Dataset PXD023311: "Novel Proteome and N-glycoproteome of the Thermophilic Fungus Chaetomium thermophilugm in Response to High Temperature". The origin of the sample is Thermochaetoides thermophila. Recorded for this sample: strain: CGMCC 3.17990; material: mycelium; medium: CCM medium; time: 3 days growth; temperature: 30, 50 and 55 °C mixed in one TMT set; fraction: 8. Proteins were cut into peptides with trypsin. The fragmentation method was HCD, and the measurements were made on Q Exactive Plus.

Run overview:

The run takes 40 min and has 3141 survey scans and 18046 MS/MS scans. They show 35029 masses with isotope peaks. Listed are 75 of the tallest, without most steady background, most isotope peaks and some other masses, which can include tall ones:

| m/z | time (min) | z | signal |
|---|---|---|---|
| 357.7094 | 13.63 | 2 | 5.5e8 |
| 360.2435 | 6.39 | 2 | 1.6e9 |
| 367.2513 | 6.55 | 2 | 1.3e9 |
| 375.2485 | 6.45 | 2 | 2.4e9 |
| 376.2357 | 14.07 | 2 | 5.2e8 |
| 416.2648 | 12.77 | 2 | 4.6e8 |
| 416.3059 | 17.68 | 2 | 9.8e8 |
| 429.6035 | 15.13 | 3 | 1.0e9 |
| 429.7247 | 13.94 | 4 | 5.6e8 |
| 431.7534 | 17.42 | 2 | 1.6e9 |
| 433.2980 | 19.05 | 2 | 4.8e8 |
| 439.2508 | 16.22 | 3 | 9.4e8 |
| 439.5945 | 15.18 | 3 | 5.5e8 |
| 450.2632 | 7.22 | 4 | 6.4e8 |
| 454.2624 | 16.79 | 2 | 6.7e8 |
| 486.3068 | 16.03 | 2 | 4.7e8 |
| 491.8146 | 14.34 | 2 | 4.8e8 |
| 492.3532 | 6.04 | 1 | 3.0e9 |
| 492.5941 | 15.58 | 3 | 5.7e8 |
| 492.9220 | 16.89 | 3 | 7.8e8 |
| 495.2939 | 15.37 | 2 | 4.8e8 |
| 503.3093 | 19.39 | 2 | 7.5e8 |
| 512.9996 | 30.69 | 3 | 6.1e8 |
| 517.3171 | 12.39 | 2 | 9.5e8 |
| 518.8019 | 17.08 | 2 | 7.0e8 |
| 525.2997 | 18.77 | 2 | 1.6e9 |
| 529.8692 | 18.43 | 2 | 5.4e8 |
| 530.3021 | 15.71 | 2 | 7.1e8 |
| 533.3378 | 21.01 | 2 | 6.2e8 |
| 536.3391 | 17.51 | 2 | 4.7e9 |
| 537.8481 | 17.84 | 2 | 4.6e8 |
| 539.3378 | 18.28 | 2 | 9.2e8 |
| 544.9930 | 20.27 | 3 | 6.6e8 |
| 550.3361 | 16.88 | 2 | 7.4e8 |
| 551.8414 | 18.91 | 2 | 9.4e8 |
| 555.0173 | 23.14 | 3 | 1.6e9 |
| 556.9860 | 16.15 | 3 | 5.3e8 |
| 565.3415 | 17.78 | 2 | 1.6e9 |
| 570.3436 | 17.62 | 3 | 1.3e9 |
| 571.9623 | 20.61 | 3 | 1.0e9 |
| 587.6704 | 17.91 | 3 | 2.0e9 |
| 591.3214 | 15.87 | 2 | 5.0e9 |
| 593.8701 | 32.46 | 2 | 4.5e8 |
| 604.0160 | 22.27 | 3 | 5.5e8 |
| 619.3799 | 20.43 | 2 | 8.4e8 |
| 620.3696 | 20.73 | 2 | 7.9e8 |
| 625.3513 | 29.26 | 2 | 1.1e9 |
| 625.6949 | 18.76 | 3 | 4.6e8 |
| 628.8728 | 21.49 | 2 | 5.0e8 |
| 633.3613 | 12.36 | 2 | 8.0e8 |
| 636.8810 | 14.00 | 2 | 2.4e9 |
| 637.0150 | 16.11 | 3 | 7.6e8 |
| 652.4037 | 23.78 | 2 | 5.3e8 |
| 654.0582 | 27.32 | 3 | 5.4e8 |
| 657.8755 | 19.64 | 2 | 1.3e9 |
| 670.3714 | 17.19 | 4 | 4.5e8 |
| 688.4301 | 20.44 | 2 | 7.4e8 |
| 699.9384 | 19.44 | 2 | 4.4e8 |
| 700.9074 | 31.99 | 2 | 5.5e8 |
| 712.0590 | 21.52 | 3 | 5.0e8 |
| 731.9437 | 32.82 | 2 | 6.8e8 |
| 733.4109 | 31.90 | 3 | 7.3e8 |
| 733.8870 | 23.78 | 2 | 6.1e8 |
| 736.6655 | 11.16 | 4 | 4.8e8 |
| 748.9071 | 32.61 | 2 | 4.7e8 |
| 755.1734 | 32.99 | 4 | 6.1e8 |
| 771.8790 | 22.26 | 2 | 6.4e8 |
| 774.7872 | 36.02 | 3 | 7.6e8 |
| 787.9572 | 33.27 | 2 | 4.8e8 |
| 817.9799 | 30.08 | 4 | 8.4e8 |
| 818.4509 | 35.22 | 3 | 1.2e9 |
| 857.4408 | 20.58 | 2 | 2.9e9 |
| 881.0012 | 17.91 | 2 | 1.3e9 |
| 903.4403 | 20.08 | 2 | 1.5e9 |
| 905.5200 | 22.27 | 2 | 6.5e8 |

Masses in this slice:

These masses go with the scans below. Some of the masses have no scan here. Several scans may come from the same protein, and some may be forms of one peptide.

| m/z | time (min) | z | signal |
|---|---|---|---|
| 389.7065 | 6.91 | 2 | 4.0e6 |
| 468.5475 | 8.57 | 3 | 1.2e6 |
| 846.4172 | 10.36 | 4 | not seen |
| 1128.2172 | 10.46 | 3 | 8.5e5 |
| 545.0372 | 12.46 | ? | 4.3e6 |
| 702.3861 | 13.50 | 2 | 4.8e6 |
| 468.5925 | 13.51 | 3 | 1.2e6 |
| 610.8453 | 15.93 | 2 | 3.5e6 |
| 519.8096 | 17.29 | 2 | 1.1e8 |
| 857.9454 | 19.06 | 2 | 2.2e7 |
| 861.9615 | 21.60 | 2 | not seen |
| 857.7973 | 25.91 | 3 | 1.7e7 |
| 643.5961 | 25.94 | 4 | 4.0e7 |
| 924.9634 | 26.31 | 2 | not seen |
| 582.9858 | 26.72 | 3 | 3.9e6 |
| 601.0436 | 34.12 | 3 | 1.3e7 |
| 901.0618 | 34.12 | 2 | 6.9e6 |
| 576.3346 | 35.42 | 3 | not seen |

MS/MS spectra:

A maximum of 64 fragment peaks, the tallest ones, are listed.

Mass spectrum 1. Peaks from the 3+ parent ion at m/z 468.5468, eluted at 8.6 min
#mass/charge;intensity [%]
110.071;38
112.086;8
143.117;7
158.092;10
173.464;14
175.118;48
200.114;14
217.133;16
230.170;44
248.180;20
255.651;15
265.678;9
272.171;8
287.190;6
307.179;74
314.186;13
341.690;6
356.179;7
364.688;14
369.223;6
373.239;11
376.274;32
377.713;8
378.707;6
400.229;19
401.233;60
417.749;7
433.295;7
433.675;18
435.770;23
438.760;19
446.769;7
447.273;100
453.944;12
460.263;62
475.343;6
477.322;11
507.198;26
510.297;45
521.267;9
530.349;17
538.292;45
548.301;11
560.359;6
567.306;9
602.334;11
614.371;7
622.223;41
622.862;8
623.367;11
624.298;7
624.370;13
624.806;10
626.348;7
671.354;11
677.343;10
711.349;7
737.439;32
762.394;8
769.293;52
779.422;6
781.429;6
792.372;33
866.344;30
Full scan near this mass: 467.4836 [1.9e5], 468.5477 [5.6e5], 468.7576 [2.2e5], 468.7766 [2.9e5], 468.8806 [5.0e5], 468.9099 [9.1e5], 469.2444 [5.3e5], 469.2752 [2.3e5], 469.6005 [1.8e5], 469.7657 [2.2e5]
Peptide matches:
1. (+229.16)-GNHPFDC(+57.02)GDR (high)
Protein: non-specific serine/threonine protein kinase (CTHT_0000300, G0RXT3, Chaetomium thermophilum)
Explained peaks: [(175.118, "y1"), (507.198, "y4"), (622.223, "y5"), (769.293, "y6"), (866.344, "y7"), (433.675, "y7++"), (287.190, "b1"), (401.233, "b2"), (538.292, "b3"), (158.092, "y1-NH3"), (521.267, "b3-NH3"), (373.239, "a2"), (510.297, "a3"), (110.071, "imm. H"), (112.086, "imm. R-NH3"), (230.170, "cleaved tag")]

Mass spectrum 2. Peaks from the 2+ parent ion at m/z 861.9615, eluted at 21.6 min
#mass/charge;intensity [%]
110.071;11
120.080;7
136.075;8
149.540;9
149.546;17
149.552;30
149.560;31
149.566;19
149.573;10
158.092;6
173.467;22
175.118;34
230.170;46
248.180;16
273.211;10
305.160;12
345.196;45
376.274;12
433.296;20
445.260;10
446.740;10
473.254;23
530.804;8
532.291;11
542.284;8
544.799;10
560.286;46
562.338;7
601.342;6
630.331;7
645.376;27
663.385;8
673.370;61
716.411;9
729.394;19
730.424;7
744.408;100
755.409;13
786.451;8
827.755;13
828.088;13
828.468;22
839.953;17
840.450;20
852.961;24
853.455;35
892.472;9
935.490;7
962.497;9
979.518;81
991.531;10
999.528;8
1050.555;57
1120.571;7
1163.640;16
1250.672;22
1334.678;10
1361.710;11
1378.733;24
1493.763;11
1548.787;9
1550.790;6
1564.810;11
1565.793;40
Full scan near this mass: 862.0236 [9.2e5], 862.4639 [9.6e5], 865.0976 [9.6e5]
Peptide matches:
1. (+229.16)-DQSIAPGTTSTLFR (high)
Protein: Putative heat shock protein (CTHT_0022720, G0S4G4, Chaetomium thermophilum)
Explained peaks: [(175.118, "y1"), (979.518, "y9"), (1050.555, "y10"), (1163.640, "y11"), (1250.672, "y12"), (1378.733, "y13"), (345.196, "b1"), (473.254, "b2"), (560.286, "b3"), (673.370, "b4"), (744.408, "b5"), (999.528, "b8"), (158.092, "y1-NH3"), (305.160, "y2-NH3"), (962.497, "y9-NH3"), (1361.710, "y13-NH3"), (445.260, "a2"), (532.291, "a3"), (645.376, "a4"), (716.411, "a5"), (852.961, "prec-H2O++"), (853.455, "prec-NH3++"), (120.080, "imm. F"), (230.170, "cleaved tag")]

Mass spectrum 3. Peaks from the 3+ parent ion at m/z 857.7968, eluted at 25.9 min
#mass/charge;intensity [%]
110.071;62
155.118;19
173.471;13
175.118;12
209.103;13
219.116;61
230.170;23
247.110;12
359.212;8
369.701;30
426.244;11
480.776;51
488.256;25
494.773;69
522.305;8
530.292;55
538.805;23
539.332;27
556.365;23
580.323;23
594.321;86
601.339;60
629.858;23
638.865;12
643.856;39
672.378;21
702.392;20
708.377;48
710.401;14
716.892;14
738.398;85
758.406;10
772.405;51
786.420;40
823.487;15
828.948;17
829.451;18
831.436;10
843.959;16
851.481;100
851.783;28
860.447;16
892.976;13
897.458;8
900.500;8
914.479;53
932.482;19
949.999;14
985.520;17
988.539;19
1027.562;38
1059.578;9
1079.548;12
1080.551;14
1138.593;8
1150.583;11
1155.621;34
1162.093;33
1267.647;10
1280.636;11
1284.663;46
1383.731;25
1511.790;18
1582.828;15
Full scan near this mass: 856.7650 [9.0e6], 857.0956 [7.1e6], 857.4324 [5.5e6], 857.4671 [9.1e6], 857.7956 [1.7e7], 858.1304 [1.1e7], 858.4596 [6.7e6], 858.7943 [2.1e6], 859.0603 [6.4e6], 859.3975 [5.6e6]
Peptide matches:
1. (+229.16)-EIEHLHAQVEQLQNAIANQR with an M+1 precursor (fairly high)
Protein: Protein-lysine N-methyltransferase EFM4 (EFM4, G0S6J0, Chaetomium thermophilum)
Explained peaks: [(175.118, "y1"), (488.256, "y4"), (672.378, "y6"), (786.420, "y7"), (914.479, "y8"), (1027.562, "y9"), (1155.621, "y10"), (1284.663, "y11"), (1383.731, "y12"), (1511.790, "y13"), (1582.828, "y14"), (860.447, "y15++"), (359.212, "b1"), (601.339, "b3"), (738.398, "b4"), (369.701, "b4++"), (851.481, "b5"), (426.244, "b5++"), (988.539, "b6"), (494.773, "b6++"), (1059.578, "b7"), (530.292, "b7++"), (594.321, "b8++"), (643.856, "b9++"), (708.377, "b10++"), (772.405, "b11++"), (828.948, "b12++"), (892.976, "b13++"), (949.999, "b14++"), (985.520, "b15++"), (897.458, "y8-NH3"), (1138.593, "y10-NH3"), (1267.647, "y11-NH3"), (710.401, "a4"), (823.487, "a5"), (851.783, "prec-NH3+++"), (209.103, "int HA"), (110.071, "imm. H"), (230.170, "cleaved tag"), (829.451, "b12++ isotope")]

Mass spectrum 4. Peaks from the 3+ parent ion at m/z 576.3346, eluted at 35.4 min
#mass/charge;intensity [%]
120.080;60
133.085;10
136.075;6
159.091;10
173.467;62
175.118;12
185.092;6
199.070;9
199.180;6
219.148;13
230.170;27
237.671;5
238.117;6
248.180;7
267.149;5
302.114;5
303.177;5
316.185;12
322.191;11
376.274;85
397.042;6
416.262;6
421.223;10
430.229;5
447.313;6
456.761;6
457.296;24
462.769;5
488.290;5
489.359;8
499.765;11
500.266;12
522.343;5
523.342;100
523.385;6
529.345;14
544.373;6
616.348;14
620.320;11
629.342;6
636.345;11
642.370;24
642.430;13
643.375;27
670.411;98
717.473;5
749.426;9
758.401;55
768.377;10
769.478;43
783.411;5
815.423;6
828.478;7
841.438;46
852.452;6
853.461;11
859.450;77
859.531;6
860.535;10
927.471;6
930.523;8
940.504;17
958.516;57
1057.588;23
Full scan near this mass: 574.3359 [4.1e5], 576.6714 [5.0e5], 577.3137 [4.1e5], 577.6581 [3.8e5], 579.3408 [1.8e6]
Peptide matches:
1. (+229.16)-NLWDTVVFFK(+229.16) (high)
Protein: DNA mismatch repair protein (CTHT_0017720, G0S2M0, Chaetomium thermophilum)
Explained peaks: [(376.274, "y1"), (523.342, "y2"), (670.411, "y3"), (769.478, "y4"), (457.296, "b2"), (643.375, "b3"), (758.401, "b4"), (859.450, "b5"), (958.516, "b6"), (1057.588, "b7"), (841.438, "b5-H2O"), (940.504, "b6-H2O"), (930.523, "a6"), (302.114, "int WD"), (120.080, "imm. F"), (159.091, "imm. W"), (230.170, "cleaved tag")]

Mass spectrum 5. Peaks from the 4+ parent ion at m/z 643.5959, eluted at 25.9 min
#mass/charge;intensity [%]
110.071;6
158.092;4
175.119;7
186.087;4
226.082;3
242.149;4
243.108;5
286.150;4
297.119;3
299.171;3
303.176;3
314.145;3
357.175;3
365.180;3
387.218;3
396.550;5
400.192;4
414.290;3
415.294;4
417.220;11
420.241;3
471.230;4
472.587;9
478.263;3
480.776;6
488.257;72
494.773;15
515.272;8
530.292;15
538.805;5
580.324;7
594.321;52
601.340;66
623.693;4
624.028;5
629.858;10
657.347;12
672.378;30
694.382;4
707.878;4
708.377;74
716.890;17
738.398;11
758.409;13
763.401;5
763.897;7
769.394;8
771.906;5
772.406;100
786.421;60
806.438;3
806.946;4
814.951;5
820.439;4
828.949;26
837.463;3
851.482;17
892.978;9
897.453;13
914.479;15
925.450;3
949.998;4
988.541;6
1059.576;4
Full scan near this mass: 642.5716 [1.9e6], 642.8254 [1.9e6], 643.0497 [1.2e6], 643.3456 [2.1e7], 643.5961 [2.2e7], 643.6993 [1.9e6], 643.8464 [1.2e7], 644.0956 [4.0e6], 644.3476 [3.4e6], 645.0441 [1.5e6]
Peptide matches:
1. (+229.16)-EIEHLHAQVEQLQNAIANQR with an M+1 precursor (high)
Protein: Protein-lysine N-methyltransferase EFM4 (EFM4, G0S6J0, Chaetomium thermophilum)
Explained peaks: [(175.119, "y1"), (303.176, "y2"), (417.220, "y3"), (488.257, "y4"), (672.378, "y6"), (786.421, "y7"), (914.479, "y8"), (601.340, "b3"), (738.398, "b4"), (851.482, "b5"), (988.541, "b6"), (494.773, "b6++"), (1059.576, "b7"), (530.292, "b7++"), (594.321, "b8++"), (396.550, "b8+++"), (708.377, "b10++"), (472.587, "b10+++"), (772.406, "b11++"), (515.272, "b11+++"), (828.949, "b12++"), (892.978, "b13++"), (949.998, "b14++"), (657.347, "b15+++"), (158.092, "y1-NH3"), (286.150, "y2-NH3"), (400.192, "y3-NH3"), (471.230, "y4-NH3"), (769.394, "y7-NH3"), (897.453, "y8-NH3"), (763.401, "b11-H2O++"), (763.897, "b11-NH3++"), (820.439, "b12-NH3++"), (186.087, "int NA"), (242.149, "int QL"), (243.108, "int QN"), (299.171, "int AQV"), (314.145, "int QNA"), (357.175, "int QVE"), (110.071, "imm. H")]

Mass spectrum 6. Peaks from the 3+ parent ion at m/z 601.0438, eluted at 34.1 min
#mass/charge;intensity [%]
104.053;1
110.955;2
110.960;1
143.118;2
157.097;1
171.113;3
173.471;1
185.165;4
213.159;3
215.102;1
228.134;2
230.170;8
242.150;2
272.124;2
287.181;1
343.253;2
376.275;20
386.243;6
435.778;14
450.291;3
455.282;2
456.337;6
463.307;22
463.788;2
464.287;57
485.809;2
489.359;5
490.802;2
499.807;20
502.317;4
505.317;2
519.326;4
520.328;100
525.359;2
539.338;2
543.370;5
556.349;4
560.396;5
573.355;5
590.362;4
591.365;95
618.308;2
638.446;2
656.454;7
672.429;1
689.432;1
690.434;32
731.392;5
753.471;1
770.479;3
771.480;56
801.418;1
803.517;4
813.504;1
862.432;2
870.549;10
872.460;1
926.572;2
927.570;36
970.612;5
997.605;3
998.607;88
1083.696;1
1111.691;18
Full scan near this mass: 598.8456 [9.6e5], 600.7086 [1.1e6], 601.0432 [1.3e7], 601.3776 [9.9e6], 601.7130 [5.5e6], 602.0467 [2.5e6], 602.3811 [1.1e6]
Peptide matches:
1. (+229.16)-LLSLDVGALVAGSK(+229.16) (high)
Protein: Putative heat shock protein (CTHT_0022720, G0S4G4, Chaetomium thermophilum)
Explained peaks: [(376.275, "y1"), (463.307, "y2"), (520.328, "y3"), (591.365, "y4"), (690.434, "y5"), (803.517, "y6"), (343.253, "b1"), (456.337, "b2"), (543.370, "b3"), (656.454, "b4"), (771.480, "b5"), (870.549, "b6"), (927.570, "b7"), (998.607, "b8"), (1111.691, "b9"), (502.317, "y3-H2O"), (573.355, "y4-H2O"), (287.181, "y4-H2O++"), (672.429, "y5-H2O"), (525.359, "b3-H2O"), (638.446, "b4-H2O"), (753.471, "b5-H2O"), (970.612, "a8"), (1083.696, "a9"), (143.118, "int VA-CO"), (157.097, "int VG"), (171.113, "int VA"), (185.165, "int LV-CO"), (213.159, "int LV"), (215.102, "int DV"), (228.134, "int VGA"), (242.150, "int GAL"), (272.124, "int DVG"), (230.170, "cleaved tag")]

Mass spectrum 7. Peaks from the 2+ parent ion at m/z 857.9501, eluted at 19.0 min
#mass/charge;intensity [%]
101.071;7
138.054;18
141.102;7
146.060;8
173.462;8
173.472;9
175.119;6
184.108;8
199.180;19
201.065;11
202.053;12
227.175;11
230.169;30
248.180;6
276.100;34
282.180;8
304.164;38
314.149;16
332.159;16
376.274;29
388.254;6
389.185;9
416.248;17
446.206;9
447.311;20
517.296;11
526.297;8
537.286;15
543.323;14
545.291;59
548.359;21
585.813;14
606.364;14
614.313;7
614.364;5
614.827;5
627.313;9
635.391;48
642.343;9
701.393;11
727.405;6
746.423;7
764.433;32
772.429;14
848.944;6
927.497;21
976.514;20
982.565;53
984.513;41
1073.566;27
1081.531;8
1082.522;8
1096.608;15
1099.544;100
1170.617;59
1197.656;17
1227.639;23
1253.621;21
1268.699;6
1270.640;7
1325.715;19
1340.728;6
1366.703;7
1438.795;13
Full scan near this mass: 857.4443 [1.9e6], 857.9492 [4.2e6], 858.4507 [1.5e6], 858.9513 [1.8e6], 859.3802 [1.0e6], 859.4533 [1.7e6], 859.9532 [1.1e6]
Peptide matches:
1. (+229.16)-WEPPPGTDTEK(+229.16) (fairly high)
Protein: Peptidyl-prolyl cis-trans isomerase (CTHT_0021760, G0S3M2, Chaetomium thermophilum)
Explained peaks: [(376.274, "y1"), (606.364, "y3"), (976.514, "y7"), (1073.566, "y8"), (537.286, "y8++"), (1170.617, "y9"), (585.813, "y9++"), (416.248, "b1"), (545.291, "b2"), (642.343, "b3"), (388.254, "a1"), (517.296, "a2"), (848.944, "prec-H2O++"), (230.169, "cleaved tag")]

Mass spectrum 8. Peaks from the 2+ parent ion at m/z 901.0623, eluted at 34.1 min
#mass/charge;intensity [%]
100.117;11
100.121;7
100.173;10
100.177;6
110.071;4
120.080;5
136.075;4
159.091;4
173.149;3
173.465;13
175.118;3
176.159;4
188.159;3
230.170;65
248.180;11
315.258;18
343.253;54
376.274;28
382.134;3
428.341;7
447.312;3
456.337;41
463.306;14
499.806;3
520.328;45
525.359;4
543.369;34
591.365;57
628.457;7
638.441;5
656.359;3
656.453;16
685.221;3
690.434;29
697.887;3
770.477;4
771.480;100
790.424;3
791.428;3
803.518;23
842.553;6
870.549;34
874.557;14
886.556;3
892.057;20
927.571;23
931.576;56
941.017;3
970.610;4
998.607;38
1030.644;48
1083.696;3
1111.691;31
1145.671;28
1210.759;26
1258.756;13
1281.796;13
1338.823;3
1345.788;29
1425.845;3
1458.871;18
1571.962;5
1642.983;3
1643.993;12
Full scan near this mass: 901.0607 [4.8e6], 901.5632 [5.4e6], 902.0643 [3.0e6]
Same neutral mass as scan 6, in a different charge state and at about the same time. The peaks in common include scan 6's b8, b9, y1, y2, y3, y4, y5 and y6.
Peptide matches:
1. (+229.16)-LLSLDVGALVAGSK(+229.16) (high)
Protein: Putative heat shock protein (CTHT_0022720, G0S4G4, Chaetomium thermophilum)
Explained peaks: [(376.274, "y1"), (463.306, "y2"), (520.328, "y3"), (591.365, "y4"), (690.434, "y5"), (803.518, "y6"), (874.557, "y7"), (931.576, "y8"), (1030.644, "y9"), (1145.671, "y10"), (1258.756, "y11"), (1345.788, "y12"), (1458.871, "y13"), (343.253, "b1"), (456.337, "b2"), (543.369, "b3"), (656.453, "b4"), (771.480, "b5"), (870.549, "b6"), (927.571, "b7"), (998.607, "b8"), (1111.691, "b9"), (1210.759, "b10"), (1281.796, "b11"), (1338.823, "b12"), (1425.845, "b13"), (525.359, "b3-H2O"), (638.441, "b4-H2O"), (315.258, "a1"), (428.341, "a2"), (628.457, "a4"), (842.553, "a6"), (970.610, "a8"), (1083.696, "a9"), (892.057, "prec-H2O++"), (230.170, "cleaved tag")]

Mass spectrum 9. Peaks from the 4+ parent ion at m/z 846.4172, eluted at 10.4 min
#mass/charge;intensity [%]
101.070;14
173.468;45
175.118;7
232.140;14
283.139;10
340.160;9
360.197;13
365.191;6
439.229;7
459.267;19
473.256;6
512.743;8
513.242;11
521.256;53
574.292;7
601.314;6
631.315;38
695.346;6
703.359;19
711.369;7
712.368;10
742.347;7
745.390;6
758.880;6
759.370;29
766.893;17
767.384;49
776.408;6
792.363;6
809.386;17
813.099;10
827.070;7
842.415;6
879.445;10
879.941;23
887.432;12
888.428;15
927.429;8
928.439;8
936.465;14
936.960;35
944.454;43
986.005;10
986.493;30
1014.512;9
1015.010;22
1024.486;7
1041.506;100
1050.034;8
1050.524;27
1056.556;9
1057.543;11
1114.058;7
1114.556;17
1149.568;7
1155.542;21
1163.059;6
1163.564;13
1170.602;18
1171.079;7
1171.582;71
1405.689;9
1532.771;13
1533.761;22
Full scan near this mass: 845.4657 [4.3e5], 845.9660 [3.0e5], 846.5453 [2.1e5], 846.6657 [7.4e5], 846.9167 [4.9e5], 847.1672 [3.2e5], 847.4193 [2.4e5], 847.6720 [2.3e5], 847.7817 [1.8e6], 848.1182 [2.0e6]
Peptide matches:
1. (+229.16)-QN(+0.98)QQTNLNPHQPQNVGAQNPGQQGDVQGR (fairly high)
2. (+229.16)-Q(+0.98)NQQTNLNPHQPQNVGAQNPGQQGDVQGR (very low)
Protein: Protein-lysine N-methyltransferase EFM4 (EFM4, G0S6J0, Chaetomium thermophilum)
Explained peaks, assuming the first: [(175.118, "y1"), (232.140, "y2"), (360.197, "y3"), (459.267, "y4"), (574.292, "y5"), (631.315, "y6"), (759.370, "y7"), (887.432, "y8"), (1041.506, "y10"), (521.256, "y10++"), (1155.542, "y11"), (1163.564, "y22++"), (473.256, "b2"), (601.314, "b3"), (944.454, "b6"), (1057.543, "b7"), (1171.582, "b8"), (1405.689, "b10"), (703.359, "b10++"), (1533.761, "b11"), (767.384, "b11++"), (879.941, "b13++"), (936.960, "b14++"), (986.493, "b15++"), (1015.010, "b16++"), (1050.524, "b17++"), (1114.556, "b18++"), (742.347, "y7-NH3"), (1024.486, "y10-NH3"), (512.743, "y10-NH3++"), (711.369, "b4-H2O"), (927.429, "b6-NH3"), (758.880, "b11-NH3++"), (928.439, "b14-NH3++"), (1163.059, "b19-NH3++"), (283.139, "int PGQ"), (340.160, "int PQN"), (439.229, "int NLNP"), (101.070, "imm. Q"), (513.242, "y10-NH3++ isotope")]

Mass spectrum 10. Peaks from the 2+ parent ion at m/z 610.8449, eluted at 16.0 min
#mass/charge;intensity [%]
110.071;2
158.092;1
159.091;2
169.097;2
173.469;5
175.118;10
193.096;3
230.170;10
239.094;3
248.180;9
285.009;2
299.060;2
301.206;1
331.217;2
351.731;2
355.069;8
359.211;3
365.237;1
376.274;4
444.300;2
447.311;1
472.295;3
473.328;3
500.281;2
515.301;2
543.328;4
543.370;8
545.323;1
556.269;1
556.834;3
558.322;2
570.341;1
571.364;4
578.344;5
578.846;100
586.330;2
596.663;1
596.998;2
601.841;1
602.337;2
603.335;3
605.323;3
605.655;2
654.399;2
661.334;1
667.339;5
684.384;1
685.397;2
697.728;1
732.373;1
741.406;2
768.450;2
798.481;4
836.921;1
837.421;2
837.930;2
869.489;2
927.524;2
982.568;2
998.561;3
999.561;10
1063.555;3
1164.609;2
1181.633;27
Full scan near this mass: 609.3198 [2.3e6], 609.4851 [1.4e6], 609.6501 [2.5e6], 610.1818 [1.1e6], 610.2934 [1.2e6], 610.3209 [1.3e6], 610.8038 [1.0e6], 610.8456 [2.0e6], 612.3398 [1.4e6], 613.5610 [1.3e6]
Peptide matches:
1. (+229.16)-ELVM(+15.99)NTLR (fairly high)
Protein: Putative heat shock protein (CTHT_0022720, G0S4G4, Chaetomium thermophilum)
Explained peaks: [(175.118, "y1"), (359.211, "b1"), (472.295, "b2"), (571.364, "b3"), (158.092, "y1-NH3"), (586.330, "y5-CH4SO"), (685.397, "y6-CH4SO"), (732.373, "y6-NH3"), (798.481, "y7-CH4SO"), (654.399, "b4-CH4SO"), (768.450, "b5-CH4SO"), (869.489, "b6-CH4SO"), (331.217, "a1"), (444.300, "a2"), (543.370, "a3"), (578.846, "prec-CH4SO++"), (601.841, "prec-H2O++"), (602.337, "prec-NH3++"), (230.170, "cleaved tag")]

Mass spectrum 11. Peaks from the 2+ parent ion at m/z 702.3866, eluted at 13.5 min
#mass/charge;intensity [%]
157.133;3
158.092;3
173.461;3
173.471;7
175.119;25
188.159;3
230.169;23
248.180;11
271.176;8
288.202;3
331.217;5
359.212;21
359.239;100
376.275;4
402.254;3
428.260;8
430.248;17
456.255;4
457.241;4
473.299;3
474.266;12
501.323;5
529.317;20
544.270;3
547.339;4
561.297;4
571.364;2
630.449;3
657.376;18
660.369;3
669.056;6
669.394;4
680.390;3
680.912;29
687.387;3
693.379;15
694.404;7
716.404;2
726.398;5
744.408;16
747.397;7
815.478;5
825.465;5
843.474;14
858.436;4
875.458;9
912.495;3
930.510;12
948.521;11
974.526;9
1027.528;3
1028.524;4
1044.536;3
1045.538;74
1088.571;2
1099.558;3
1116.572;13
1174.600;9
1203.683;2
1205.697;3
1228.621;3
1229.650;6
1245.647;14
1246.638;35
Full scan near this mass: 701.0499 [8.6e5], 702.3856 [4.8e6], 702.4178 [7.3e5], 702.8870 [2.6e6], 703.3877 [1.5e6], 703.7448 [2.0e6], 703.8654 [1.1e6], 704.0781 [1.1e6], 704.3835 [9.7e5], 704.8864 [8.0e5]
Peptide matches:
1. (+229.16)-EAVQSVSN(+0.98)AIR (high)
Protein: Putative heat shock protein (CTHT_0022720, G0S4G4, Chaetomium thermophilum)
Explained peaks: [(175.119, "y1"), (288.202, "y2"), (359.239, "y3"), (474.266, "y4"), (561.297, "y5"), (660.369, "y6"), (747.397, "y7"), (875.458, "y8"), (974.526, "y9"), (359.212, "b1"), (430.248, "b2"), (529.317, "b3"), (657.376, "b4"), (744.408, "b5"), (843.474, "b6"), (930.510, "b7"), (1045.538, "b8"), (1116.572, "b9"), (1229.650, "b10"), (158.092, "y1-NH3"), (271.176, "y2-NH3"), (456.255, "y4-H2O"), (457.241, "y4-NH3"), (544.270, "y5-NH3"), (858.436, "y8-NH3"), (726.398, "b5-H2O"), (825.465, "b6-H2O"), (912.495, "b7-H2O"), (1027.528, "b8-H2O"), (331.217, "a1"), (402.254, "a2"), (501.323, "a3"), (815.478, "a6"), (1088.571, "a9"), (693.379, "prec-H2O++"), (230.169, "cleaved tag"), (1028.524, "b8-H2O isotope")]

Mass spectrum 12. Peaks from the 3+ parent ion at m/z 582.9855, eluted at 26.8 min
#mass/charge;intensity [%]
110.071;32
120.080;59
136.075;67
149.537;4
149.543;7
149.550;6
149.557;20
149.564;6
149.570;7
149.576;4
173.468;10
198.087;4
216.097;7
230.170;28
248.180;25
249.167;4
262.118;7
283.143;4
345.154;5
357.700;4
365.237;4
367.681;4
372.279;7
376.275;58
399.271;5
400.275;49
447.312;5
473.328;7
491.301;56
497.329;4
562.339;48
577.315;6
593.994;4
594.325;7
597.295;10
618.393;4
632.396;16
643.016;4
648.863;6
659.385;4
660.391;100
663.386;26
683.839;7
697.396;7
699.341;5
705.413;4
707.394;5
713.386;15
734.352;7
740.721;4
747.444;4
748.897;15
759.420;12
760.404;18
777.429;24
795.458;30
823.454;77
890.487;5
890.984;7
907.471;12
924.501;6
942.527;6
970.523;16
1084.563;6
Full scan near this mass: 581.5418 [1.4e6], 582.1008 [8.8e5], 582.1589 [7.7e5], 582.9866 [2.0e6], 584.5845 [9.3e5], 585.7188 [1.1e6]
Peptide matches:
1. (+229.16)-GLPYYFNTADK(+229.16) (high)
Protein: Peptidyl-prolyl cis-trans isomerase (CTHT_0021760, G0S3M2, Chaetomium thermophilum)
Explained peaks: [(376.275, "y1"), (491.301, "y2"), (562.339, "y3"), (663.386, "y4"), (777.429, "y5"), (924.501, "y6"), (400.275, "b2"), (497.329, "b3"), (660.391, "b4"), (823.454, "b5"), (970.523, "b6"), (1084.563, "b7"), (759.420, "y5-H2O"), (760.404, "y5-NH3"), (907.471, "y6-NH3"), (372.279, "a2"), (632.396, "a4"), (795.458, "a5"), (942.527, "a6"), (577.315, "prec-NH3+++"), (198.087, "int NT-H2O"), (216.097, "int NT"), (262.118, "int FN"), (120.080, "imm. F"), (136.075, "imm. Y"), (230.170, "cleaved tag")]

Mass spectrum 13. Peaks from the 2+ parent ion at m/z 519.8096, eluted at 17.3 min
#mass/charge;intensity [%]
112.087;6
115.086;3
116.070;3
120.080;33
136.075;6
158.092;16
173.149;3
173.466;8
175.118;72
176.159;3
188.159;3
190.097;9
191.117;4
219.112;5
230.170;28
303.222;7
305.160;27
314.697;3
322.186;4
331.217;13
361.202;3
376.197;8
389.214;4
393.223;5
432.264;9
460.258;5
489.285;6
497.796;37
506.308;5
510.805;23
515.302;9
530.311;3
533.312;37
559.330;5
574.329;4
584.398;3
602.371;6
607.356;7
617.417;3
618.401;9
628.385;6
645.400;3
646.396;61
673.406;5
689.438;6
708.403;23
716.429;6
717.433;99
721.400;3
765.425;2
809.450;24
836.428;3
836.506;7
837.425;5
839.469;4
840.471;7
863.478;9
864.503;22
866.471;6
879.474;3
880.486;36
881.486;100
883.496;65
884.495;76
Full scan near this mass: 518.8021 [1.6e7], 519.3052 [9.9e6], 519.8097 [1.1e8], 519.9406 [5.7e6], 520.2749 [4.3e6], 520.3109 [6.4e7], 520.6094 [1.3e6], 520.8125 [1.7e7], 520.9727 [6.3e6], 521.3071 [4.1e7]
Peptide matches:
1. (+229.16)-TTTLAFR (high)
Protein: Proteasome subunit beta (CTHT_0059780, G0SEU9, Chaetomium thermophilum)
Explained peaks: [(175.118, "y1"), (322.186, "y2"), (393.223, "y3"), (506.308, "y4"), (607.356, "y5"), (708.403, "y6"), (331.217, "b1"), (432.264, "b2"), (533.312, "b3"), (646.396, "b4"), (717.433, "b5"), (864.503, "b6"), (158.092, "y1-NH3"), (305.160, "y2-NH3"), (376.197, "y3-NH3"), (489.285, "y4-NH3"), (515.302, "b3-H2O"), (628.385, "b4-H2O"), (303.222, "a1"), (618.401, "a4"), (689.438, "a5"), (836.506, "a6"), (510.805, "prec-H2O++"), (191.117, "int AF-CO"), (219.112, "int AF"), (112.087, "imm. R-NH3"), (120.080, "imm. F"), (230.170, "cleaved tag")]

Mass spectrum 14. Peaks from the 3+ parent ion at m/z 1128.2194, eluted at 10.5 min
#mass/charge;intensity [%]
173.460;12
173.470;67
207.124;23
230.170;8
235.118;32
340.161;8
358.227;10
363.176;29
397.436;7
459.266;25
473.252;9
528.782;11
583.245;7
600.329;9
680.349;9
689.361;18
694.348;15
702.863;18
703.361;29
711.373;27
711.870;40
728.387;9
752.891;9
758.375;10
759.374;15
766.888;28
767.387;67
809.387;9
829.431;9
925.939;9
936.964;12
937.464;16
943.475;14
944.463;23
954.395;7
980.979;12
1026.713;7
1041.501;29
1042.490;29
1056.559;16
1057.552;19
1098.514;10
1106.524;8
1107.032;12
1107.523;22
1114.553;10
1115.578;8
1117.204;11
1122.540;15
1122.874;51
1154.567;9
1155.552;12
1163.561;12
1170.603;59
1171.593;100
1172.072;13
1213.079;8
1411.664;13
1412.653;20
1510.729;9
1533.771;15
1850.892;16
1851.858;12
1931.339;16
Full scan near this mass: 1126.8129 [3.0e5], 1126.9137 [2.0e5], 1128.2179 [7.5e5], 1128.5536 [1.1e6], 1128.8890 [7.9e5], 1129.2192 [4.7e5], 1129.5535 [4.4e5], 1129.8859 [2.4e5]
The same neutral mass as scan 9, in a different charge state and at about the same time. A modification may sit on another residue here, which would move the fragments between the two sites. The peaks in common include that scan's b14++, b18++, y4, y7, y10 and y11.
Peptide matches:
1. (+229.16)-QNQQTNLNPHQPQN(+0.98)VGAQNPGQQGDVQGR (low)
2. (+229.16)-QNQQTNLN(+0.98)PHQPQNVGAQNPGQQGDVQGR (very low)
3. (+229.16)-QNQQTNLNPHQPQ(+0.98)NVGAQNPGQQGDVQGR (very low)
4. (+229.16)-QNQQTNLNPHQ(+0.98)PQNVGAQNPGQQGDVQGR (very low)
Protein: Protein-lysine N-methyltransferase EFM4 (EFM4, G0S6J0, Chaetomium thermophilum)
Explained peaks, assuming the first: [(459.266, "y4"), (759.374, "y7"), (944.463, "y9"), (1041.501, "y10"), (1155.552, "y11"), (1411.664, "y14"), (1510.729, "y15"), (1850.892, "y18"), (925.939, "y18++"), (1107.032, "y21++"), (358.227, "b1"), (600.329, "b3"), (728.387, "b4"), (829.431, "b5"), (943.475, "b6"), (1056.559, "b7"), (1170.603, "b8"), (702.863, "b10++"), (766.888, "b11++"), (936.964, "b14++"), (1114.553, "b18++"), (1098.514, "y21-NH3++"), (711.373, "b4-NH3"), (694.348, "b10-NH3++"), (758.375, "b11-NH3++"), (1122.540, "prec-NH3+++"), (207.124, "int PH-CO"), (235.118, "int PH"), (340.161, "int QNP"), (363.176, "int PHQ"), (583.245, "int PGQQGD"), (230.170, "cleaved tag"), (703.361, "b10++ isotope"), (937.464, "b14++ isotope"), (1122.874, "prec-NH3+++ isotope")]

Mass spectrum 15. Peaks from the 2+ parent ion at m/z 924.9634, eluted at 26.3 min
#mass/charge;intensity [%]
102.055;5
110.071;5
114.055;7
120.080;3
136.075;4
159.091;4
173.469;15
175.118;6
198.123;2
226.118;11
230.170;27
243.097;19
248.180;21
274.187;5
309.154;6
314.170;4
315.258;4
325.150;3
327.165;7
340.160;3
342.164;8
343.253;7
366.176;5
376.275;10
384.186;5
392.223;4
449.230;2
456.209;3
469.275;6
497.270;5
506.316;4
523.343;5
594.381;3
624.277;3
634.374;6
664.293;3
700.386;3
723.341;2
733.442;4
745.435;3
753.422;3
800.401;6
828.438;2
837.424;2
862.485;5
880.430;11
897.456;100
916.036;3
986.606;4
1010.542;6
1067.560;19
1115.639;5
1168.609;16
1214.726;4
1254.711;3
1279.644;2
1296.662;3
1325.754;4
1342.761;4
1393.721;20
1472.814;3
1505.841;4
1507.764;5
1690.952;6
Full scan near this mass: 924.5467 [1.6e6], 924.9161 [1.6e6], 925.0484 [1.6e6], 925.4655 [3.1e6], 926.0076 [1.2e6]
Peptide matches:
1. (+42.01)-AEVNPQTGLPPNWEVR (high)
Protein: Peptidyl-prolyl cis-trans isomerase (CTHT_0021760, G0S3M2, Chaetomium thermophilum)
Explained peaks: [(175.118, "y1"), (274.187, "y2"), (800.401, "y6"), (897.456, "y7"), (1010.542, "y8"), (1067.560, "y9"), (1168.609, "y10"), (1296.662, "y11"), (1393.721, "y12"), (1507.764, "y13"), (114.055, "b1"), (243.097, "b2"), (342.164, "b3"), (456.209, "b4"), (880.430, "y7-NH3"), (1279.644, "y11-NH3"), (664.293, "b6-NH3"), (314.170, "a3"), (198.123, "int PQ-CO"), (226.118, "int PQ"), (309.154, "int PPN"), (327.165, "int PQT"), (340.160, "int NPQ"), (384.186, "int PQTG"), (497.270, "int PQTGL"), (624.277, "int PPNWE"), (723.341, "int PPNWEV"), (102.055, "imm. E"), (159.091, "imm. W")]

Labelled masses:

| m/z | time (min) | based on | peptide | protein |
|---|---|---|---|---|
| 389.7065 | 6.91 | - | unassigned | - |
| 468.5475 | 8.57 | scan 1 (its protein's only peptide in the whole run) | (+229.16)-GNHPFDC(+57.02)GDR | non-specific serine/threonine protein kinase (G0RXT3) (rests on one peptide) |
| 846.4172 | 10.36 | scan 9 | (+229.16)-QN(+0.98)QQTNLNPHQPQNVGAQNPGQQGDVQGR (site uncertain) | EFM4 |
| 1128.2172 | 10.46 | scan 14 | (+229.16)-QNQQTNLNPHQPQN(+0.98)VGAQNPGQQGDVQGR (site uncertain) | EFM4 |
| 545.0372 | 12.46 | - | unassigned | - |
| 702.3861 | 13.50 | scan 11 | (+229.16)-EAVQSVSN(+0.98)AIR | Putative heat shock protein (G0S4G4) |
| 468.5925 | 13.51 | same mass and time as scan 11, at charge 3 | (+229.16)-EAVQSVSN(+0.98)AIR | Putative heat shock protein (G0S4G4) |
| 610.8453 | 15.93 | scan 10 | (+229.16)-ELVM(+15.99)NTLR | Putative heat shock protein (G0S4G4) |
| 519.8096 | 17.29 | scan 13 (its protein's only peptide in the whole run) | (+229.16)-TTTLAFR | Proteasome subunit beta (G0SEU9) (rests on one peptide) |
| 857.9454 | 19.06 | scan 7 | (+229.16)-WEPPPGTDTEK(+229.16) | Peptidyl-prolyl cis-trans isomerase (G0S3M2) |
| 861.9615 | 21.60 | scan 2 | (+229.16)-DQSIAPGTTSTLFR | Putative heat shock protein (G0S4G4) |
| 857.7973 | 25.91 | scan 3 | (+229.16)-EIEHLHAQVEQLQNAIANQR with an M+1 precursor | EFM4 |
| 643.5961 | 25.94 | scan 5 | (+229.16)-EIEHLHAQVEQLQNAIANQR with an M+1 precursor | EFM4 |
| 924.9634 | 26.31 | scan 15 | (+42.01)-AEVNPQTGLPPNWEVR | Peptidyl-prolyl cis-trans isomerase (G0S3M2) |
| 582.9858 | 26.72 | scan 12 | (+229.16)-GLPYYFNTADK(+229.16) | Peptidyl-prolyl cis-trans isomerase (G0S3M2) |
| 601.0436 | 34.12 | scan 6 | (+229.16)-LLSLDVGALVAGSK(+229.16) | Putative heat shock protein (G0S4G4) |
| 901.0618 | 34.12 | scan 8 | (+229.16)-LLSLDVGALVAGSK(+229.16) | Putative heat shock protein (G0S4G4) |
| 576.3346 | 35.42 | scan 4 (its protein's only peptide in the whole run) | (+229.16)-NLWDTVVFFK(+229.16) | DNA mismatch repair protein (G0S2M0) (rests on one peptide) |

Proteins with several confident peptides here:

- Scans 2, 6, 8, 10 and 11: 4 peptides of Putative heat shock protein (CTHT_0022720, G0S4G4, Chaetomium thermophilum). These scans cover residues 49-62, 254-267, 605-615 and 771-778 of its 926 residues.
- Scans 3, 5, 9 and 14: 2 peptides of Protein-lysine N-methyltransferase EFM4 (EFM4, G0S6J0, Chaetomium thermophilum). These scans cover residues 568-596 and 644-663 of its 1237 residues.
- Scans 7, 12 and 15: 3 peptides of Peptidyl-prolyl cis-trans isomerase (CTHT_0021760, G0S3M2, Chaetomium thermophilum). These scans cover residues 2-17, 23-33 and 37-47 of its 186 residues.